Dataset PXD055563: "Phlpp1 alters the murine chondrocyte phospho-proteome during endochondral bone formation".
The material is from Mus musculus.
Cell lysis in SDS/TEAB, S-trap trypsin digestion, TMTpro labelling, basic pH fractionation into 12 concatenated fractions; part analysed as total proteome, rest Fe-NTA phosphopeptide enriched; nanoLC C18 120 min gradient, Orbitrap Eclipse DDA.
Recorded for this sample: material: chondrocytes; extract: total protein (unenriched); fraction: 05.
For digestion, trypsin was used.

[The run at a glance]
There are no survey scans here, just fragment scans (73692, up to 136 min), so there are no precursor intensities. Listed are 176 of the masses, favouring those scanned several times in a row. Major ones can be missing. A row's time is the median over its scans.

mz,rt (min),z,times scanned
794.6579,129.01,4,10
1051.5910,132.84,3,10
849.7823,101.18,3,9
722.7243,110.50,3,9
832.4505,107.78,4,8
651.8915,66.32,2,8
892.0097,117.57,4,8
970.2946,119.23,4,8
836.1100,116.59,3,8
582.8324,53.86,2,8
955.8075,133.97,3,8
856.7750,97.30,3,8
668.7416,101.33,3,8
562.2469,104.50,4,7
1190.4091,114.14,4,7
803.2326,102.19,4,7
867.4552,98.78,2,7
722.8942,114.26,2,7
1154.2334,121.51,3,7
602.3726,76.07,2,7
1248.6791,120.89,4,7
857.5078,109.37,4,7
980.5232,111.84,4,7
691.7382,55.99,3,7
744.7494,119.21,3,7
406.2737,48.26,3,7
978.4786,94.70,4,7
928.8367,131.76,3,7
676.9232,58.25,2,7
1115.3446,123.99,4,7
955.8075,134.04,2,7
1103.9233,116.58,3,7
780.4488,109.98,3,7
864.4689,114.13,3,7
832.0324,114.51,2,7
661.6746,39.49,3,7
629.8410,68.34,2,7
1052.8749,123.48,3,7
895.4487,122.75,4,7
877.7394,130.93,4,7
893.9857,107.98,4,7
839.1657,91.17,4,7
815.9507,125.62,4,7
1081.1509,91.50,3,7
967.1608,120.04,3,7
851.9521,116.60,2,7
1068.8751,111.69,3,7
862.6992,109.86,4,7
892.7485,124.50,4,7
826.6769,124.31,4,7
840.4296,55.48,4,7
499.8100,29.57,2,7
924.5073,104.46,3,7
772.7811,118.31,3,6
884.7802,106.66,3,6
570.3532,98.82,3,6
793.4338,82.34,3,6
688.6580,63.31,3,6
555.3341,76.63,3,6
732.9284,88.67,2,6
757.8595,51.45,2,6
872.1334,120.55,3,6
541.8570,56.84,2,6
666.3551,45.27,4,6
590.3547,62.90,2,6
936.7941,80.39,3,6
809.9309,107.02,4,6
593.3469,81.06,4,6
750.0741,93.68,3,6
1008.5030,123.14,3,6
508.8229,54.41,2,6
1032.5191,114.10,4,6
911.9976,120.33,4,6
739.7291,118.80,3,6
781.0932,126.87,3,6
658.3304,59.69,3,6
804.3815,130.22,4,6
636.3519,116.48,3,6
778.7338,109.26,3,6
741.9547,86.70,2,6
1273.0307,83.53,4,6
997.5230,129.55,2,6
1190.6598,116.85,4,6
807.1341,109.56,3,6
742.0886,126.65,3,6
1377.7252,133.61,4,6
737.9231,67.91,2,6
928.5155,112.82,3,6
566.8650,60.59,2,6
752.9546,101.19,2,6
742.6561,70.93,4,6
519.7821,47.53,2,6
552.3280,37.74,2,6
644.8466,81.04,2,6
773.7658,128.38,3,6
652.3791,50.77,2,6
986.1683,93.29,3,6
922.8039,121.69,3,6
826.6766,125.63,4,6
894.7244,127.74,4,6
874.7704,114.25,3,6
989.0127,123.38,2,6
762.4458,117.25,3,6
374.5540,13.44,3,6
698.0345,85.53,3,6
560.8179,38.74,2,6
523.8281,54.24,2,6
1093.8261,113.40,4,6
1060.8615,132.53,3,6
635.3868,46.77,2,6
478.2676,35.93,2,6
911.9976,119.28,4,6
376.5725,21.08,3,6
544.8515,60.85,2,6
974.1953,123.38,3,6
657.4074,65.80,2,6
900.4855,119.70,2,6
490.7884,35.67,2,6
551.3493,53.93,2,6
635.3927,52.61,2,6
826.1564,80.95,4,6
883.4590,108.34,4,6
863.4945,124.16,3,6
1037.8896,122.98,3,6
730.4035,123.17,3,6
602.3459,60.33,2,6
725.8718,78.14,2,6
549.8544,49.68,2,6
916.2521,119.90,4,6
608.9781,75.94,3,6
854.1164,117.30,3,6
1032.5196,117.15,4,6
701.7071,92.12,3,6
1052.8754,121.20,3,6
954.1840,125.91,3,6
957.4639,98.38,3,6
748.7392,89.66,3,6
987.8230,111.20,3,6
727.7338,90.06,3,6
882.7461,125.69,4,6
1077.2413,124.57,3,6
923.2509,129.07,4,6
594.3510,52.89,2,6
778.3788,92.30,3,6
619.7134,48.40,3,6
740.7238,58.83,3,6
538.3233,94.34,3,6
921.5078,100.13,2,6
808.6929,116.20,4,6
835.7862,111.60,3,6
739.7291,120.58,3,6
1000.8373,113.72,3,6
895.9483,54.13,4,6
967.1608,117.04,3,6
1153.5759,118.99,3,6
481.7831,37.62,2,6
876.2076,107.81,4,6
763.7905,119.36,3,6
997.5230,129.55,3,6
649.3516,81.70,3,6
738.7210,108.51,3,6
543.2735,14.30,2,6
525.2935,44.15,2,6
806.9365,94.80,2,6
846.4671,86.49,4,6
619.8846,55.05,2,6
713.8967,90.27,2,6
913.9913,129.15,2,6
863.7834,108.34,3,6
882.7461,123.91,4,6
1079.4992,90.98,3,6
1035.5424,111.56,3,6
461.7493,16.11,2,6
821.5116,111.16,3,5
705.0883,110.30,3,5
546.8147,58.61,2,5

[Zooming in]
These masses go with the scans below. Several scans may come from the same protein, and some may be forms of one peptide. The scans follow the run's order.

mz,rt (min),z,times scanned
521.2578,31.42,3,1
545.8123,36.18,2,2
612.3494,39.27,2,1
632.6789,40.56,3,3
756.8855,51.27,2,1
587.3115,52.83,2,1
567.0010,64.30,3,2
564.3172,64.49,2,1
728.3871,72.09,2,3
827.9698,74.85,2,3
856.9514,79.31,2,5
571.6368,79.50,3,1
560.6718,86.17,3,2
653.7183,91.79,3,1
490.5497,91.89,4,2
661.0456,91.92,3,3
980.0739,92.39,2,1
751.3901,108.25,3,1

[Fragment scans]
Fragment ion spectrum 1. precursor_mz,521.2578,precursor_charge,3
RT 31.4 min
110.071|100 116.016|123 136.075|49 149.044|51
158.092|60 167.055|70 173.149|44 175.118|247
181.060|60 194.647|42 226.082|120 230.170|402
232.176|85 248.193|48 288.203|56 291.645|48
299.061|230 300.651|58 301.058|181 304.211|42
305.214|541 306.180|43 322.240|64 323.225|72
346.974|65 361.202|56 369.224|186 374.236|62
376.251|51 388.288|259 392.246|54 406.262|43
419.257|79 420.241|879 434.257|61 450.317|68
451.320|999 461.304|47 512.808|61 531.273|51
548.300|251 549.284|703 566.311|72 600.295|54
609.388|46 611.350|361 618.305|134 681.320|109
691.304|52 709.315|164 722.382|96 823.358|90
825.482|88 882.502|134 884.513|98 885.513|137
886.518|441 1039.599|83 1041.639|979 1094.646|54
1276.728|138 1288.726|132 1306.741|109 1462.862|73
Annotation: 451.320 is y_1+, 420.241 is b_1+, 549.284 is b_2+, 305.214 is intact tag, 611.350 is y_2+, 709.315 is b_3+, 681.320 is a_3+, 722.382 is y_3-NH3+, 823.358 is b_4+, 392.246 is a_1+, 691.304 is b_3-H2O+, 531.273 is b_2-H2O+, 306.180 is y_2++
Call: [TMTpro]-N[Deamidated]EC[Carbamidomethyl]NQC[Carbamidomethyl]K[TMTpro], probability 99%
Protein: RNA-binding protein FUS (Fus, P56959)

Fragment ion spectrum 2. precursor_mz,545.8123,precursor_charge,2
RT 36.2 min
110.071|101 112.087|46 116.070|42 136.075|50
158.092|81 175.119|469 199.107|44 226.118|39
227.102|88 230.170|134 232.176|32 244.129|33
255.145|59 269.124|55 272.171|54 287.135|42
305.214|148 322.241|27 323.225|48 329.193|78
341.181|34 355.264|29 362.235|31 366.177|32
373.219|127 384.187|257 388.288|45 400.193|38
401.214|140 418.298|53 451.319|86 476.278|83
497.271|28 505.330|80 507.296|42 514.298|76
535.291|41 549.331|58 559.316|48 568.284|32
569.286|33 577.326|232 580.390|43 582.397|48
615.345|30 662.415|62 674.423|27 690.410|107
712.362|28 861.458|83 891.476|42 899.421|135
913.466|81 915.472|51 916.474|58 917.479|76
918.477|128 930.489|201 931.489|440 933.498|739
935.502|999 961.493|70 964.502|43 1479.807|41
Annotation: 175.119 is y_1+, 384.187 is y_3-NH3+, 577.326 is b_3+, 305.214 is intact tag, 401.214 is y_3+, 690.410 is b_4+, 476.278 is b_2+, 158.092 is y_1-NH3+, 514.298 is y_4+, 662.415 is a_4+, 549.331 is a_3+, 559.316 is b_3-H2O+, 112.087 is Imm-R-NH3, 287.135 is y_2-NH3+, 362.235 is b_1+, 615.345 is y_5+, 497.271 is y_4-NH3+, 712.362 is y_6-NH3+
Call: [TMTpro]-GNTLPER, probability 99%
Protein: Telomere-associated protein RIF1 (Rif1, Q6PR54)

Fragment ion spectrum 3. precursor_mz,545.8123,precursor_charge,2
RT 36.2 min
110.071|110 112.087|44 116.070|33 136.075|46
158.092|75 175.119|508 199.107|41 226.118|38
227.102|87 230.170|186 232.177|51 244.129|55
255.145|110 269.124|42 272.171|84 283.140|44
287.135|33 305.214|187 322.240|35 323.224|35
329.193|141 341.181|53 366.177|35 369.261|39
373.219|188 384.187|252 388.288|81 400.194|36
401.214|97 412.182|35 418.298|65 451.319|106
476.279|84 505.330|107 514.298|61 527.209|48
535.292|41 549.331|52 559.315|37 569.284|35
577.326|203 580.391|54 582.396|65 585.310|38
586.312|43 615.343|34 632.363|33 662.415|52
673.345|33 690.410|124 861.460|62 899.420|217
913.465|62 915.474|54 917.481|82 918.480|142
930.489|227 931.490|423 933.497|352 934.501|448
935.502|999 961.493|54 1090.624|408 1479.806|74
The same precursor as scan 2 and at about the same time. Shared peaks include that scan's b_2+, b_3+, b_4+, y_1+, y_3+, y_4+ and y_5+.
Annotation: 175.119 is y_1+, 1090.624 is parent+, 384.187 is y_3-NH3+, 577.326 is b_3+, 305.214 is intact tag, 690.410 is b_4+, 401.214 is y_3+, 476.279 is b_2+, 158.092 is y_1-NH3+, 514.298 is y_4+, 662.415 is a_4+, 549.331 is a_3+, 112.087 is Imm-R-NH3, 559.315 is b_3-H2O+, 615.343 is y_5+, 287.135 is y_2-NH3+
Call: [TMTpro]-GNTLPER, probability 95%
Protein: Telomere-associated protein RIF1 (Rif1, Q6PR54)

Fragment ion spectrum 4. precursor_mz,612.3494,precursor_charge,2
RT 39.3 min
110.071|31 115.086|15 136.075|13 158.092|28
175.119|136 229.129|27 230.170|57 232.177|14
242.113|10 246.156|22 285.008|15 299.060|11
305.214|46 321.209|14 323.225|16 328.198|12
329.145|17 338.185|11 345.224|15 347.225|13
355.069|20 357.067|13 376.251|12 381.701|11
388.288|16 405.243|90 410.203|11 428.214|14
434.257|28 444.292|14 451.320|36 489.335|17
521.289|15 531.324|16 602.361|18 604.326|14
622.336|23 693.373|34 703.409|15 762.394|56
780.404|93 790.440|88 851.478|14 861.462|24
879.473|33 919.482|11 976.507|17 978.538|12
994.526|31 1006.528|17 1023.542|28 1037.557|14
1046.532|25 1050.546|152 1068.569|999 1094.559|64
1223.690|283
Annotation: 1223.690 is parent+, 175.119 is y_1+, 780.404 is b_5+, 790.440 is y_8+, 762.394 is b_5-H2O+, 305.214 is intact tag, 693.373 is b_4+, 879.473 is b_6+, 434.257 is b_1+, 158.092 is y_1-NH3+, 229.129 is y_2-NH3+, 861.462 is b_6-H2O+, 622.336 is b_3+, 246.156 is y_2+, 602.361 is y_6+, 531.324 is y_5+, 345.224 is y_3+, 703.409 is y_7+, 521.289 is b_2+, 444.292 is y_4+, 851.478 is a_6+, 604.326 is b_3-H2O+, 328.198 is y_3-NH3+, 978.538 is b_7+
Call: [TMTpro]-ESTASVVAR, probability 99%
Protein: Telomere-associated protein RIF1 (Rif1, Q6PR54)

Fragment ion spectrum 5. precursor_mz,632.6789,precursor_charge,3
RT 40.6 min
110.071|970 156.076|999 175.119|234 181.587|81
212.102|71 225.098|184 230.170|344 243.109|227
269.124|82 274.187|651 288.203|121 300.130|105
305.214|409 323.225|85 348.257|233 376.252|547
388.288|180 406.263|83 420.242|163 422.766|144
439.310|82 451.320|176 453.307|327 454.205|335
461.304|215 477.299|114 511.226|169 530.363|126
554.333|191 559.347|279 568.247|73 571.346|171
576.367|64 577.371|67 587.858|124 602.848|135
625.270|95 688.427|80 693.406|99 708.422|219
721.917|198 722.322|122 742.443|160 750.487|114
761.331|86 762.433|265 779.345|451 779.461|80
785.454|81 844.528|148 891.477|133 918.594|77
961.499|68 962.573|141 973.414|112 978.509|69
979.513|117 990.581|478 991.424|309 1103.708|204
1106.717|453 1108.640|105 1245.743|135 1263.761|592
Annotation: 156.076 is y_1+, 110.071 is Imm-H, 376.252 is b_1+, 779.345 is y_10+, 305.214 is intact tag, 454.205 is y_5+, 453.307 is b_3++, 991.424 is y_12+, 559.347 is b_5++, 348.257 is a_1+, 243.109 is y_2+, 721.917 is b_10++, 225.098 is y_2-H2O+, 511.226 is y_6+, 742.443 is internal-PK[TMTpro]PD, 530.363 is internal-PK[TMTpro], 587.858 is b_6++, 722.322 is y_9+, 973.414 is y_12-H2O+, 300.130 is y_3+, 693.406 is b_9++, 625.270 is y_8+, 761.331 is y_10-H2O+, 269.124 is internal-GPGG, 568.247 is y_7+, 212.102 is internal-GPG
Call: [TMTpro]-APK[TMTpro]PDGPGGGPGGSH, probability 99%
Protein: RNA-binding protein FUS (Fus, P56959)

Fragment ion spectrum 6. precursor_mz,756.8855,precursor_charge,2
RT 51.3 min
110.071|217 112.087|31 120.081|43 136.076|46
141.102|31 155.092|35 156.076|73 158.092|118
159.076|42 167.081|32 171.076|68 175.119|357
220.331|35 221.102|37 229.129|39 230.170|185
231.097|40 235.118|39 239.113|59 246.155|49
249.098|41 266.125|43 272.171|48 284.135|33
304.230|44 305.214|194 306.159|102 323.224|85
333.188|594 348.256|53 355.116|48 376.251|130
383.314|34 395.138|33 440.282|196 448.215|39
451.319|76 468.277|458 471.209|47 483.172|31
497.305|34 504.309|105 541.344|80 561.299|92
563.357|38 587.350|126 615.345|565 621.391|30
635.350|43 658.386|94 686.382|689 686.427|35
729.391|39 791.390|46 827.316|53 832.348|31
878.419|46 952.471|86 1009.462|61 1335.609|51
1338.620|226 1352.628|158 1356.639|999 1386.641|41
Annotation: 333.188 is y_3+, 175.119 is y_1+, 305.214 is intact tag, 376.251 is b_1+, 158.092 is y_1-NH3+, 504.309 is b_2+, 561.299 is y_5+, 952.471 is b_6+, 1009.462 is y_9+, 348.256 is a_1+, 246.155 is y_2+, 791.390 is y_7+, 878.419 is y_8+, 635.350 is b_3+, 229.129 is y_2-NH3+, 448.215 is y_4+, 112.087 is Imm-R-NH3
Call: [TMTpro]-AQMSTEIDSAR, probability 99%
Protein: Telomere-associated protein RIF1 (Rif1, Q6PR54)

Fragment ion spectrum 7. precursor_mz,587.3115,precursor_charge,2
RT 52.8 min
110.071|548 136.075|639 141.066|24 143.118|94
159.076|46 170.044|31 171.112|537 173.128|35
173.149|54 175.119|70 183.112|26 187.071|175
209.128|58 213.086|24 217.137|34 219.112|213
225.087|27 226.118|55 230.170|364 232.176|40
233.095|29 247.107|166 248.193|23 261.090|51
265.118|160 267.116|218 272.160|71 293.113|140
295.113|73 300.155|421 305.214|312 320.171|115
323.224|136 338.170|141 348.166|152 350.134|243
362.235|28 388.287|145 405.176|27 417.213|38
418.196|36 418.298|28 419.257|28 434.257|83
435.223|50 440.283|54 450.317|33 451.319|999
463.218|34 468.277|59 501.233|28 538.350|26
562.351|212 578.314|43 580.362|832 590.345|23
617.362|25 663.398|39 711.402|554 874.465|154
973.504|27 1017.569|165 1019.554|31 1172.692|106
Annotation: 451.319 is y_1+, 580.362 is y_2+, 136.075 is Imm-Y, 711.402 is y_3+, 171.112 is b_2+, 300.155 is b_3+, 305.214 is intact tag, 350.134 is internal-GEY, 267.116 is internal-YM-CO, 562.351 is y_2-H2O+, 187.071 is internal-GE, 265.118 is internal-EY-CO, 874.465 is y_4+, 293.113 is internal-EY, 143.118 is a_2+, 295.113 is internal-YM, 272.160 is a_3+, 261.090 is internal-ME, 435.223 is a_4+, 159.076 is internal-GE-CO, 463.218 is b_4+, 233.095 is internal-ME-CO
Call: LGEYMEK[TMTpro], probability 98%
Protein: Protein Niban 2 (Niban2, Q8R1F1)

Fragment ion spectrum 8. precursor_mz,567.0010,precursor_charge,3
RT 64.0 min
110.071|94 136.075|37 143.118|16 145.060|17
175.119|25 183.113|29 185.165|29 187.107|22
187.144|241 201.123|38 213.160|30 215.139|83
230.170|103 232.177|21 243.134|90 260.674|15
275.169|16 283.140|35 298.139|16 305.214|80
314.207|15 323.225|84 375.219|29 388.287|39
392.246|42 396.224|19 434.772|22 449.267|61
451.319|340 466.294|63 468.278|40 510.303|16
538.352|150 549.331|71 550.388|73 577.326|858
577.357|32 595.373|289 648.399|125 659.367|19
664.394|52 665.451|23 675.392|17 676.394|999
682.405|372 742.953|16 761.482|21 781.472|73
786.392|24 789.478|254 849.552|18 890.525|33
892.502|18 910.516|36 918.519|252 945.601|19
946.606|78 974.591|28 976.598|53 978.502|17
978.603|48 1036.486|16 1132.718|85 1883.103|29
Annotation: 676.394 is b_4+, 577.326 is b_3+, 682.405 is y_4+, 451.319 is y_1+, 595.373 is y_3+, 789.478 is b_5+, 918.519 is b_6+, 538.352 is y_2+, 648.399 is a_4+, 243.134 is internal-LE, 215.139 is internal-LE-CO, 305.214 is intact tag, 781.472 is y_5+, 549.331 is a_3+, 449.267 is b_2+, 664.394 is y_4-H2O+, 392.246 is b_1+, 910.516 is y_6+, 890.525 is a_6+, 577.357 is y_3-H2O+, 213.160 is internal-VL, 185.165 is internal-VL-CO, 187.107 is internal-VS, 761.482 is a_5+, 659.367 is b_4-NH3+, 892.502 is y_6-H2O+, 145.060 is internal-SG, 260.674 is y_2-H2O++
Call: [TMTpro]-SGQVLEVSGSK[TMTpro], probability 99%
Protein: V-type proton ATPase subunit B, brain isoform (Atp6v1b2, P62814)

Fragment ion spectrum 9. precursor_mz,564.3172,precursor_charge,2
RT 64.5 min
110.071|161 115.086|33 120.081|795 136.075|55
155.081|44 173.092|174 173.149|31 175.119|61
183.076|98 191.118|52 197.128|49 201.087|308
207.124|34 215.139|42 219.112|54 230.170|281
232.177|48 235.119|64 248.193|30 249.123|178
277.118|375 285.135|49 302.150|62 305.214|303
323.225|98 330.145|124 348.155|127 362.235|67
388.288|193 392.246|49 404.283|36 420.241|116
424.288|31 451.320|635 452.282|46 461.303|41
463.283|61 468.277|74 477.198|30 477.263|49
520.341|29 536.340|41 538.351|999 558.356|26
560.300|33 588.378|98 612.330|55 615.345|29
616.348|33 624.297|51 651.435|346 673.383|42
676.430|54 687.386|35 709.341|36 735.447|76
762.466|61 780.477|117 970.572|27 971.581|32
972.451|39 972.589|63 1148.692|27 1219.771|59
Annotation: 538.351 is y_2+, 120.081 is Imm-F, 451.320 is y_1+, 277.118 is internal-FE, 651.435 is y_3+, 201.087 is b_2+, 305.214 is intact tag, 249.123 is internal-FE-CO, 173.092 is a_2+, 348.155 is b_3+, 330.145 is b_3-H2O+, 780.477 is y_4+, 183.076 is b_2-H2O+, 762.466 is y_4-H2O+, 219.112 is internal-AF, 191.118 is internal-AF-CO, 477.198 is b_4+, 520.341 is y_2-H2O+
Call: EAFEISK[TMTpro], probability 98%
Protein: 14-3-3 protein beta/alpha (Ywhab, Q9CQV8) (or a close relative)

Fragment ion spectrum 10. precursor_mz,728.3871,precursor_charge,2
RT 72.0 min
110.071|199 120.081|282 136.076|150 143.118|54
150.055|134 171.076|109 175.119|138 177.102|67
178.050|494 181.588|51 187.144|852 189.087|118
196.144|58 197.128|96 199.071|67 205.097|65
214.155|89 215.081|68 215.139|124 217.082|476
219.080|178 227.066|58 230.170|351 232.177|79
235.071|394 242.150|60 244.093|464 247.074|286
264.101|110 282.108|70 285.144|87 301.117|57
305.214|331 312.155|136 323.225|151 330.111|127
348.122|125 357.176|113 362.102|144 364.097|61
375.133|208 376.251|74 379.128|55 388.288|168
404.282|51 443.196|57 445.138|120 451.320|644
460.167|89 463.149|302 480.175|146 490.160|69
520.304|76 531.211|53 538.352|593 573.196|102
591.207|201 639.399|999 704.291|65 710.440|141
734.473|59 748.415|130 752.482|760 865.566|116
Annotation: 639.399 is y_3+, 752.482 is y_4+, 451.320 is y_1+, 538.352 is y_2+, 217.082 is b_2+, 305.214 is intact tag, 463.149 is b_4+, 375.133 is internal-MDQ, 591.207 is b_5+, 362.102 is internal-DMD, 330.111 is b_3-H2O+, 348.122 is b_3+, 445.138 is b_4-H2O+, 189.087 is a_2+, 865.566 is y_5+, 357.176 is internal-DQI, 573.196 is b_5-H2O+, 490.160 is internal-DMDQ, 199.071 is b_2-H2O+, 704.291 is b_6+, 734.473 is y_4-H2O+
Call: TDMDQIITSK[TMTpro], probability 99%
Protein: Protein Niban 2 (Niban2, Q8R1F1)

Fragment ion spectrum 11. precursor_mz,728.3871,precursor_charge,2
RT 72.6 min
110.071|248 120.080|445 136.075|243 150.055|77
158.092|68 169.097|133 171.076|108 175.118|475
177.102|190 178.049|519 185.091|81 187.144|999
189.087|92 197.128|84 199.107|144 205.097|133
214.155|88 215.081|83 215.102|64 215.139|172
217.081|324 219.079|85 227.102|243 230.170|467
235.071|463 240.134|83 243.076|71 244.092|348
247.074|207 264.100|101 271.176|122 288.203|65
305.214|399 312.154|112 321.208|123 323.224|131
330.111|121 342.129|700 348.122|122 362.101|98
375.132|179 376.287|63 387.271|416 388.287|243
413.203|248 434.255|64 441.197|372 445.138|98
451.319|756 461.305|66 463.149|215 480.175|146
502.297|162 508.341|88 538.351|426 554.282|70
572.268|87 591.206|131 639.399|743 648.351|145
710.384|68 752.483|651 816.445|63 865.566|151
Same precursor as scan 10. Recurring here: scan 10's b_3+, b_4+, b_5+, y_1+, y_2+, y_3+, y_4+ and y_5+.
Annotation: 451.319 is y_1+, 639.399 is y_3+, 752.483 is y_4+, 538.351 is y_2+, 305.214 is intact tag, 217.081 is b_2+, 463.149 is b_4+, 375.132 is internal-MDQ, 865.566 is y_5+, 591.206 is b_5+, 348.122 is b_3+, 330.111 is b_3-H2O+, 362.101 is internal-DMD, 445.138 is b_4-H2O+, 189.087 is a_2+
Call: TDMDQIITSK[TMTpro], probability 99%
Protein: Protein Niban 2 (Niban2, Q8R1F1)

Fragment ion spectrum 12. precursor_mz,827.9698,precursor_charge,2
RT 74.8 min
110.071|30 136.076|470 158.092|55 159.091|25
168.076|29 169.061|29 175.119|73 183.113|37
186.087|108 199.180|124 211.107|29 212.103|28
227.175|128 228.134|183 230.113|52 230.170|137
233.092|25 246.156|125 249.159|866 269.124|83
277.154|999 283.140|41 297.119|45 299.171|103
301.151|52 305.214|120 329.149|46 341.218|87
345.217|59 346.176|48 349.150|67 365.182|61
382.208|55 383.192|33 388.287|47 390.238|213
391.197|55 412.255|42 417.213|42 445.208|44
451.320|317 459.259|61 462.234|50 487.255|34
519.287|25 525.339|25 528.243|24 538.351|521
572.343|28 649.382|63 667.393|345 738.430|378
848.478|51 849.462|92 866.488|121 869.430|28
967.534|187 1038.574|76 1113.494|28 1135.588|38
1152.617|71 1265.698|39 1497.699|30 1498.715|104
Annotation: 277.154 is b_2+, 249.159 is a_2+, 538.351 is y_2+, 136.076 is Imm-Y, 738.430 is y_4+, 667.393 is y_3+, 451.320 is y_1+, 390.238 is b_3+, 967.534 is y_6+, 228.134 is internal-LN, 227.175 is internal-LI, 199.180 is internal-LI-CO, 866.488 is y_5+, 305.214 is intact tag, 186.087 is internal-NA, 299.171 is internal-LNA, 849.462 is y_5-NH3+, 341.218 is internal-ILN, 1038.574 is y_7+, 1152.617 is y_8+, 649.382 is y_3-H2O+, 158.092 is internal-NA-CO, 230.113 is internal-TQ, 301.151 is internal-ATQ, 848.478 is y_5-H2O+, 412.255 is internal-ILNA, 283.140 is internal-ATQ-H2O, 1265.698 is y_9+, 1135.588 is y_8-NH3+, 212.103 is internal-TQ-H2O
Call: YLILNATQAESK[TMTpro], probability 99%
Protein: 14-3-3 protein beta/alpha (Ywhab, Q9CQV8)

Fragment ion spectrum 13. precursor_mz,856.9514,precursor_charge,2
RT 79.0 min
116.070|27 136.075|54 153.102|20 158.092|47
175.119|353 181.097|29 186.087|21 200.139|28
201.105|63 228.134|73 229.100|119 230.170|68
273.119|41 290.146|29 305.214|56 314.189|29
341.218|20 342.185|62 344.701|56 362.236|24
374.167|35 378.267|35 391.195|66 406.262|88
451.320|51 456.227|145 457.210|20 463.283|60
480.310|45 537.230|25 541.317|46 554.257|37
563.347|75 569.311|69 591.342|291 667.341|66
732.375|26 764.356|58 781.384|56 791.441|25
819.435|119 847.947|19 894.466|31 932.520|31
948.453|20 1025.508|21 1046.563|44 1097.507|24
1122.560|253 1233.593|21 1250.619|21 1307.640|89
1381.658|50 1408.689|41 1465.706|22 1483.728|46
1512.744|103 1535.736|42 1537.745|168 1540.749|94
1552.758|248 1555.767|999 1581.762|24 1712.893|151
Annotation: 175.119 is y_1+, 591.342 is b_3+, 1122.560 is y_9+, 1712.893 is parent+, 456.227 is internal-PMIN, 819.435 is b_5+, 1307.640 is y_11+, 406.262 is b_1+, 563.347 is a_3+, 569.311 is internal-PMINL, 391.195 is y_3+, 667.341 is y_5+, 342.185 is internal-PMI, 463.283 is b_2+, 764.356 is y_6-NH3+, 305.214 is intact tag, 781.384 is y_6+, 136.075 is Imm-Y, 158.092 is y_1-NH3+, 1046.563 is b_7+, 273.119 is y_2-NH3+, 554.257 is y_4+, 374.167 is y_3-NH3+, 378.267 is a_1+, 932.520 is b_6+, 894.466 is y_7+, 290.146 is y_2+, 732.375 is internal-PMINLY, 537.230 is y_4-NH3+, 791.441 is a_5+, 1250.619 is y_10+, 1233.593 is y_10-NH3+, 1025.508 is y_8+, 341.218 is internal-INL, 847.947 is parent-H2O++
Call: [TMTpro]-TGQPMINLYTDR, probability 99%
Protein: RNA-binding protein FUS (Fus, P56959)

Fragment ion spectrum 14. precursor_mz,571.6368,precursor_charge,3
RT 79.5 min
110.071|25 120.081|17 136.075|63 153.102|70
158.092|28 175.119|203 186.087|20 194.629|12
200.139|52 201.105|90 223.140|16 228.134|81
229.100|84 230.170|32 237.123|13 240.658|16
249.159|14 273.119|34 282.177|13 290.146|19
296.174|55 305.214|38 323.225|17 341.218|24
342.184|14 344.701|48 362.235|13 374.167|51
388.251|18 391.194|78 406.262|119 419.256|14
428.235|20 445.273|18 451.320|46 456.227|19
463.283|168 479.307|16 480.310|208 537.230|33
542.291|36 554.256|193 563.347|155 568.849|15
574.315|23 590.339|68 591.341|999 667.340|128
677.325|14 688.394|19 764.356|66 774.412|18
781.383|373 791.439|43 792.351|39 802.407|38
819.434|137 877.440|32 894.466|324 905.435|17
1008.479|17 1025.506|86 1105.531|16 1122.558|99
The same neutral mass as scan 13, at another charge. The peaks in common include that scan's y_2+, y_3+, y_4+, y_5+, y_6+, y_7+, y_8+ and y_9+.
Annotation: 591.341 is b_3+, 781.383 is y_6+, 894.466 is y_7+, 175.119 is y_1+, 554.256 is y_4+, 463.283 is b_2+, 563.347 is a_3+, 819.434 is b_5+, 667.340 is y_5+, 406.262 is b_1+, 1122.558 is y_9+, 201.105 is internal-PM-CO, 1025.506 is y_8+, 229.100 is internal-PM, 228.134 is internal-IN, 391.194 is y_3+, 764.356 is y_6-NH3+, 136.075 is Imm-Y, 200.139 is internal-IN-CO, 374.167 is y_3-NH3+, 791.439 is a_5+, 802.407 is b_5-NH3+, 305.214 is intact tag, 273.119 is y_2-NH3+, 537.230 is y_4-NH3+, 877.440 is y_7-NH3+, 158.092 is y_1-NH3+, 341.218 is internal-INL, 574.315 is b_3-NH3+, 186.087 is internal-GQ, 290.146 is y_2+, 456.227 is internal-PMIN, 688.394 is b_4+, 445.273 is b_2-H2O+, 1008.479 is y_8-NH3+, 1105.531 is y_9-NH3+, 342.184 is internal-PMI
Call: [TMTpro]-TGQPMINLYTDR, probability 99%
Protein: RNA-binding protein FUS (Fus, P56959)

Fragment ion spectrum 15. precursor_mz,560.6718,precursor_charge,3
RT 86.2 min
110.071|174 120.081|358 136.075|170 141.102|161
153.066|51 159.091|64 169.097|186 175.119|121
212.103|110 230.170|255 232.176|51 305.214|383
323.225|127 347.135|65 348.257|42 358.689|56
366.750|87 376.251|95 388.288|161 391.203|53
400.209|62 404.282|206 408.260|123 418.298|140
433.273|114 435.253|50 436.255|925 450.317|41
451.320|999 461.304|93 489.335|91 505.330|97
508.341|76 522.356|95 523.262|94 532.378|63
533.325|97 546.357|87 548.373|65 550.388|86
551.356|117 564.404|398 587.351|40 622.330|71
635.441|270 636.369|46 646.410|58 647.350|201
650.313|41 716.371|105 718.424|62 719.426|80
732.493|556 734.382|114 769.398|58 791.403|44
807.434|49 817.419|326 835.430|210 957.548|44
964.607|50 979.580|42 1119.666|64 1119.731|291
Annotation: 451.320 is y_1+, 436.255 is b_1+, 732.493 is y_4+, 564.404 is y_2+, 305.214 is intact tag, 817.419 is b_5-H2O+, 635.441 is y_3+, 835.430 is b_5+, 647.350 is b_3+, 169.097 is internal-PA, 141.102 is internal-PA-CO, 408.260 is a_1+, 734.382 is b_4+, 212.103 is internal-PN, 716.371 is b_4-H2O+, 366.750 is y_4++, 807.434 is a_5+
Call: [TMTpro]-MPNSTIPALK[TMTpro], probability 99%
Protein: Lysophospholipid acyltransferase 5 (Lpcat3, Q91V01)

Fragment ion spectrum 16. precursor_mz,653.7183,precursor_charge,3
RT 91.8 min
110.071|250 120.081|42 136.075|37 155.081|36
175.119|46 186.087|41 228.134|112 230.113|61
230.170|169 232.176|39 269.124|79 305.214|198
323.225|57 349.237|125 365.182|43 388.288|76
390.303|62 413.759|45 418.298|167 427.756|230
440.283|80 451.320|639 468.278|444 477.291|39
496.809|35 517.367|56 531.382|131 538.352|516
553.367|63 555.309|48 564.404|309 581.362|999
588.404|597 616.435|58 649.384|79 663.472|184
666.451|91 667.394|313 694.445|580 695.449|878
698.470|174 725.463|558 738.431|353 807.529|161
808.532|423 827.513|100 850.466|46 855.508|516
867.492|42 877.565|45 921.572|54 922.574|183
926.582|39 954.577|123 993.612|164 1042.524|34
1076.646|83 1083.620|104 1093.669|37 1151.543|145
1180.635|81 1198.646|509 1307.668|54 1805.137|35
Compared with scan 12, this peptide measures about 304.21 Da heavier. The peaks in common include that scan's y_1+, y_2+, y_3+ and y_4+. Shifted by that mass: that scan's b_2+ to 581.362, b_3+ to 694.445.
Annotation: 581.362 is b_2+, 451.320 is y_1+, 694.445 is b_3+, 538.352 is y_2+, 468.278 is b_1+, 738.431 is y_4+, 667.394 is y_3+, 305.214 is intact tag, 807.529 is b_4+, 666.451 is a_3+, 440.283 is a_1+, 649.384 is y_3-H2O+, 553.367 is a_2+, 921.572 is b_5+, 136.075 is Imm-Y
Call: [TMTpro]-YLILNATQAESK[TMTpro], probability 99%
Protein: 14-3-3 protein beta/alpha (Ywhab, Q9CQV8)

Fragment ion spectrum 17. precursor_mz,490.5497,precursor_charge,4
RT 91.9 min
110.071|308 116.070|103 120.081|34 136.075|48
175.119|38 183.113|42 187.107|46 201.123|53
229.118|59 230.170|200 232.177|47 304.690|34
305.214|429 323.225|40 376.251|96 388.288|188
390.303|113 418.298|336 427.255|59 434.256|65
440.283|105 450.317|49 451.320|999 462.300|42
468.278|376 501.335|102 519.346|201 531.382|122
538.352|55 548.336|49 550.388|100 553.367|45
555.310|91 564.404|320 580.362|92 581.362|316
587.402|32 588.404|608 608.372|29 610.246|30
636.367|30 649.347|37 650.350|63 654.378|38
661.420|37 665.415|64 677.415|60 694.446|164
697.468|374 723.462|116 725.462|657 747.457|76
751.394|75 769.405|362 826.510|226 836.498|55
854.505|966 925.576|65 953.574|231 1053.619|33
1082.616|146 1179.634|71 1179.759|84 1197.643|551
Annotation: 451.320 is y_1+, 854.505 is b_5+, 725.462 is b_4+, 588.404 is b_3+, 1197.643 is b_8+, 305.214 is intact tag, 697.468 is a_4+, 418.298 is b_1+, 564.404 is y_2+, 110.071 is Imm-H, 953.574 is b_6+, 826.510 is a_5+, 1082.616 is b_7+, 531.382 is b_2+, 390.303 is a_1+, 1179.634 is b_8-H2O+, 925.576 is a_6+, 427.255 is internal-DVVI, 229.118 is internal-EV, 836.498 is b_5-H2O+, 201.123 is internal-EV-CO
Call: [TMTpro]-LLGHEVEDVVIK[TMTpro], probability 99%
Protein: Regulator of nonsense transcripts 1 (Upf1, Q9EPU0)

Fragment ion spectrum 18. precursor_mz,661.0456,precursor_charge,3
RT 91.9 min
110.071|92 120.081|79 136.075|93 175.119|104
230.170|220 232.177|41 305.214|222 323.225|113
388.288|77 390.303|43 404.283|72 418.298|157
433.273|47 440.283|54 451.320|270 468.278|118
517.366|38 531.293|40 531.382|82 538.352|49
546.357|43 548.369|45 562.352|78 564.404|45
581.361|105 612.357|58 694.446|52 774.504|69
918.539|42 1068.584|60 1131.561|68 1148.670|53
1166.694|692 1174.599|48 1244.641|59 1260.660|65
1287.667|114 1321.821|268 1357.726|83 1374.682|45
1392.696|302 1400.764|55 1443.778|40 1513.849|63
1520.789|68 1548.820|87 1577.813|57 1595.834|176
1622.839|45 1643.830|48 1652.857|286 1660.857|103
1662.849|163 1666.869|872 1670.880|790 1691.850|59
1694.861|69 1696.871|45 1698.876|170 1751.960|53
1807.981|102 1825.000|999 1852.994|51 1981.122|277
Annotation: 1981.122 is parent+, 451.320 is y_1+, 305.214 is intact tag, 468.278 is b_1+, 581.361 is b_2+, 136.075 is Imm-Y, 1513.849 is y_11+, 1400.764 is y_10+, 440.283 is a_1+, 694.446 is b_3+, 538.352 is y_2+, 1174.599 is y_8+, 1443.778 is b_10+
Call: [TMTpro]-YLILNATQAESK[TMTpro] + a sodium ion in place of a proton (+21.982 Da) (site open), probability 40%
Protein: 14-3-3 protein beta/alpha (Ywhab, Q9CQV8), if the peptide is right

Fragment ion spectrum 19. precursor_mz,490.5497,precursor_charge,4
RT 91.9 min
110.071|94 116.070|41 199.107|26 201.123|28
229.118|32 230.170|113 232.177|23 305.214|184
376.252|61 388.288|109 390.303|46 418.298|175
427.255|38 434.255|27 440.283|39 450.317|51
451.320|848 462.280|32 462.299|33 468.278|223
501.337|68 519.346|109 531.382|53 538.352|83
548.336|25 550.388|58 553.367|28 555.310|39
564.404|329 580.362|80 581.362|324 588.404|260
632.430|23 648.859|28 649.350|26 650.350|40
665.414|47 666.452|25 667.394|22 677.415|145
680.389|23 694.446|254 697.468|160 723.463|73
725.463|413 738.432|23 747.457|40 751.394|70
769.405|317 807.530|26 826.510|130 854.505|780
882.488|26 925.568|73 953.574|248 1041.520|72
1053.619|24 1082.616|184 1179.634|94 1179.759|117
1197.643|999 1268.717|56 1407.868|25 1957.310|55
Same precursor as scan 17 and at about the same time. Recurring here: scan 17's b_3+, b_4+, b_5+, b_6+, b_7+, b_8+, y_1+ and y_2+.
Annotation: 1197.643 is b_8+, 451.320 is y_1+, 854.505 is b_5+, 725.463 is b_4+, 564.404 is y_2+, 588.404 is b_3+, 953.574 is b_6+, 1082.616 is b_7+, 305.214 is intact tag, 418.298 is b_1+, 697.468 is a_4+, 826.510 is a_5+, 110.071 is Imm-H, 1179.634 is b_8-H2O+, 531.382 is b_2+, 390.303 is a_1+, 427.255 is internal-DVVI, 229.118 is internal-EV, 648.859 is b_9++, 201.123 is internal-EV-CO
Call: [TMTpro]-LLGHEVEDVVIK[TMTpro], probability 99%
Protein: Regulator of nonsense transcripts 1 (Upf1, Q9EPU0)

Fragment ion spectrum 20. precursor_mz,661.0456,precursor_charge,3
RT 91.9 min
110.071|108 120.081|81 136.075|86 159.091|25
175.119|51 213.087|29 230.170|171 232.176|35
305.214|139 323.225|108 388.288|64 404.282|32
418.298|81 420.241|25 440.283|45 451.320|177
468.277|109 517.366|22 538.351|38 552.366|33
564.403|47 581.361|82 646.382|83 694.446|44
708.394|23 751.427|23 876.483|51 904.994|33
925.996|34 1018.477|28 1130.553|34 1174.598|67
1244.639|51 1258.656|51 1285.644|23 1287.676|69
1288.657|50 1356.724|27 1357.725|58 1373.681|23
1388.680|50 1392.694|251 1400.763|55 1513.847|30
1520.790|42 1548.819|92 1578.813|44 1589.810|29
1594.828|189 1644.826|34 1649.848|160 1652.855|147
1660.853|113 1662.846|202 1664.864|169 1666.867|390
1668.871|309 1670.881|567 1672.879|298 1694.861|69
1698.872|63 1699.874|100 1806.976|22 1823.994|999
Annotation: 451.320 is y_1+, 305.214 is intact tag, 468.277 is b_1+, 136.075 is Imm-Y, 581.361 is b_2+, 1287.676 is y_9+, 1174.598 is y_8+, 1400.763 is y_10+, 440.283 is a_1+, 694.446 is b_3+, 538.351 is y_2+, 1513.847 is y_11+
Call: [TMTpro]-YLILNATQAESK[TMTpro] with a sodium ion in place of a proton (+21.982 Da); the site is not settled, probability 40%
Protein: 14-3-3 protein beta/alpha (Ywhab, Q9CQV8), if the peptide is right

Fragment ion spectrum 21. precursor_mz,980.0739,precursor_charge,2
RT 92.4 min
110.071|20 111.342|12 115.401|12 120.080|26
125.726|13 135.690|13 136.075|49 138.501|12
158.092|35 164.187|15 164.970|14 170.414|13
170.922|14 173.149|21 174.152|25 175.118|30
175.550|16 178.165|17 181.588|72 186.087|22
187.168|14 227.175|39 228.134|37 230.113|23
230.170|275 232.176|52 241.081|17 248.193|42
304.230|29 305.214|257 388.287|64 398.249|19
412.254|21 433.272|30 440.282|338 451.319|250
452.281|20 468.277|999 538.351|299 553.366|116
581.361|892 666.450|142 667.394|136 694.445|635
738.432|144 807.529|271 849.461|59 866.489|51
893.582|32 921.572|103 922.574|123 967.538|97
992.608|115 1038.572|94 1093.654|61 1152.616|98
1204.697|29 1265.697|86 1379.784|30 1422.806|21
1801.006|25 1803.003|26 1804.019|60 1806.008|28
The same neutral mass as scan 16, in a different charge state. Shared peaks include that scan's b_2+, b_3+, b_4+, b_5+, y_1+, y_2+, y_3+ and y_4+.
Annotation: 468.277 is b_1+, 581.361 is b_2+, 694.445 is b_3+, 440.282 is a_1+, 538.351 is y_2+, 807.529 is b_4+, 305.214 is intact tag, 451.319 is y_1+, 738.432 is y_4+, 666.450 is a_3+, 667.394 is y_3+, 553.366 is a_2+, 992.608 is b_6+, 921.572 is b_5+, 1152.616 is y_8+, 967.538 is y_6+, 1038.572 is y_7+, 1265.697 is y_9+, 1093.654 is b_7+, 849.461 is y_5-NH3+, 866.489 is y_5+, 136.075 is Imm-Y, 227.175 is internal-LI, 228.134 is internal-LN, 158.092 is internal-NA-CO, 893.582 is a_5+, 1204.697 is b_8-NH3+, 230.113 is internal-TQ, 186.087 is internal-NA, 412.254 is internal-ILNA
Call: [TMTpro]-YLILNATQAESK[TMTpro], probability 99%
Protein: 14-3-3 protein beta/alpha (Ywhab, Q9CQV8)

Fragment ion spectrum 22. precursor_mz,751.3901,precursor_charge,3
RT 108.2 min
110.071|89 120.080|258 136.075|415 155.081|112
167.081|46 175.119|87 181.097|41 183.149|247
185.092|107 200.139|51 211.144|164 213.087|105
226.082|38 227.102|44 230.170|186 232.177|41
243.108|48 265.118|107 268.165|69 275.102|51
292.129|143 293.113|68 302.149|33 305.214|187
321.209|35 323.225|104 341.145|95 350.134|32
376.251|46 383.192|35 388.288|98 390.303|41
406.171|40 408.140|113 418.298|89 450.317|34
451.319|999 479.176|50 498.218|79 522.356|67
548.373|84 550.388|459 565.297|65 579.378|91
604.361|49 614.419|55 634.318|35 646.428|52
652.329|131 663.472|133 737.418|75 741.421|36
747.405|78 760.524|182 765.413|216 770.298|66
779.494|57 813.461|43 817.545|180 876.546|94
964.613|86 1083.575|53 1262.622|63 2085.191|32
Annotation: 451.319 is y_1+, 550.388 is y_2+, 136.075 is Imm-Y, 120.080 is Imm-F, 183.149 is internal-PL-CO, 305.214 is intact tag, 760.524 is y_4+, 817.545 is y_5+, 211.144 is internal-PL, 292.129 is internal-YQ, 663.472 is y_3+, 408.140 is b_3+, 155.081 is internal-GP, 265.118 is a_2+, 964.613 is y_6+, 268.165 is internal-GPL, 293.113 is b_2+, 770.298 is b_6+, 275.102 is b_2-H2O+, 479.176 is b_4+, 243.108 is internal-QN, 406.171 is internal-YQN, 302.149 is internal-FGP, 350.134 is internal-DAY
Call: YEDAYQYQNIFGPLVK[TMTpro], probability 99%
Protein: Regulator of nonsense transcripts 1 (Upf1, Q9EPU0)

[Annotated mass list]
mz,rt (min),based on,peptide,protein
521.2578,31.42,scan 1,[TMTpro]-N[Deamidated]EC[Carbamidomethyl]NQC[Carbamidomethyl]K[TMTpro],Fus
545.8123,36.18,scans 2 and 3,[TMTpro]-GNTLPER,Rif1
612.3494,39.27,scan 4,[TMTpro]-ESTASVVAR,Rif1
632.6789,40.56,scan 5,[TMTpro]-APK[TMTpro]PDGPGGGPGGSH,Fus
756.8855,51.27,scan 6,[TMTpro]-AQMSTEIDSAR,Rif1
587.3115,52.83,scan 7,LGEYMEK[TMTpro],Niban2
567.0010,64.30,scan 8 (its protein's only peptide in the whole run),[TMTpro]-SGQVLEVSGSK[TMTpro],Atp6v1b2 (rests on one peptide)
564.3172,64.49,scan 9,EAFEISK[TMTpro],Ywhab (or a close relative)
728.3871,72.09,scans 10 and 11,TDMDQIITSK[TMTpro],Niban2
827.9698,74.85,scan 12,YLILNATQAESK[TMTpro],Ywhab
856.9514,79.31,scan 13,[TMTpro]-TGQPMINLYTDR,Fus
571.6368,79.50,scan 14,[TMTpro]-TGQPMINLYTDR,Fus
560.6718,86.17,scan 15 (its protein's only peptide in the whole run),[TMTpro]-MPNSTIPALK[TMTpro],Lpcat3 (rests on one peptide)
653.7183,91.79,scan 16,[TMTpro]-YLILNATQAESK[TMTpro],Ywhab
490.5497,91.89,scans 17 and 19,[TMTpro]-LLGHEVEDVVIK[TMTpro],Upf1
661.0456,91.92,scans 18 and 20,"[TMTpro]-YLILNATQAESK[TMTpro], carrying a sodium ion in place of a proton (+21.982 Da) at an undetermined site (only a guess)","Ywhab, if the peptide is right"
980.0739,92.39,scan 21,[TMTpro]-YLILNATQAESK[TMTpro],Ywhab
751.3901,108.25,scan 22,YEDAYQYQNIFGPLVK[TMTpro],Upf1

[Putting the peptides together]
- Scans 1, 5, 13 and 14: 3 peptides of RNA-binding protein FUS (Fus, P56959). These scans cover residues 310-321 and 435-456 of its 518 residues.
- Scans 2, 3, 4 and 6: 3 peptides of Telomere-associated protein RIF1 (Rif1, Q6PR54). These scans cover residues 1370-1378, 1467-1473 and 1980-1990 of its 2419 residues.
- Scans 7, 10 and 11: 2 peptides of Protein Niban 2 (Niban2, Q8R1F1). These scans cover residues 307-316 and 385-391 of its 749 residues.
- Scans 9, 12, 16 and 21: 2 peptides of 14-3-3 protein beta/alpha (Ywhab, Q9CQV8). These scans cover residues 106-117 and 153-159 of its 246 residues. 1 of the peptides could also come from a close relative. Scans 18 and 20 may belong here too.
- Scans 17, 19 and 22: 2 peptides of Regulator of nonsense transcripts 1 (Upf1, Q9EPU0). These scans cover residues 291-306 and 451-462 of its 1124 residues.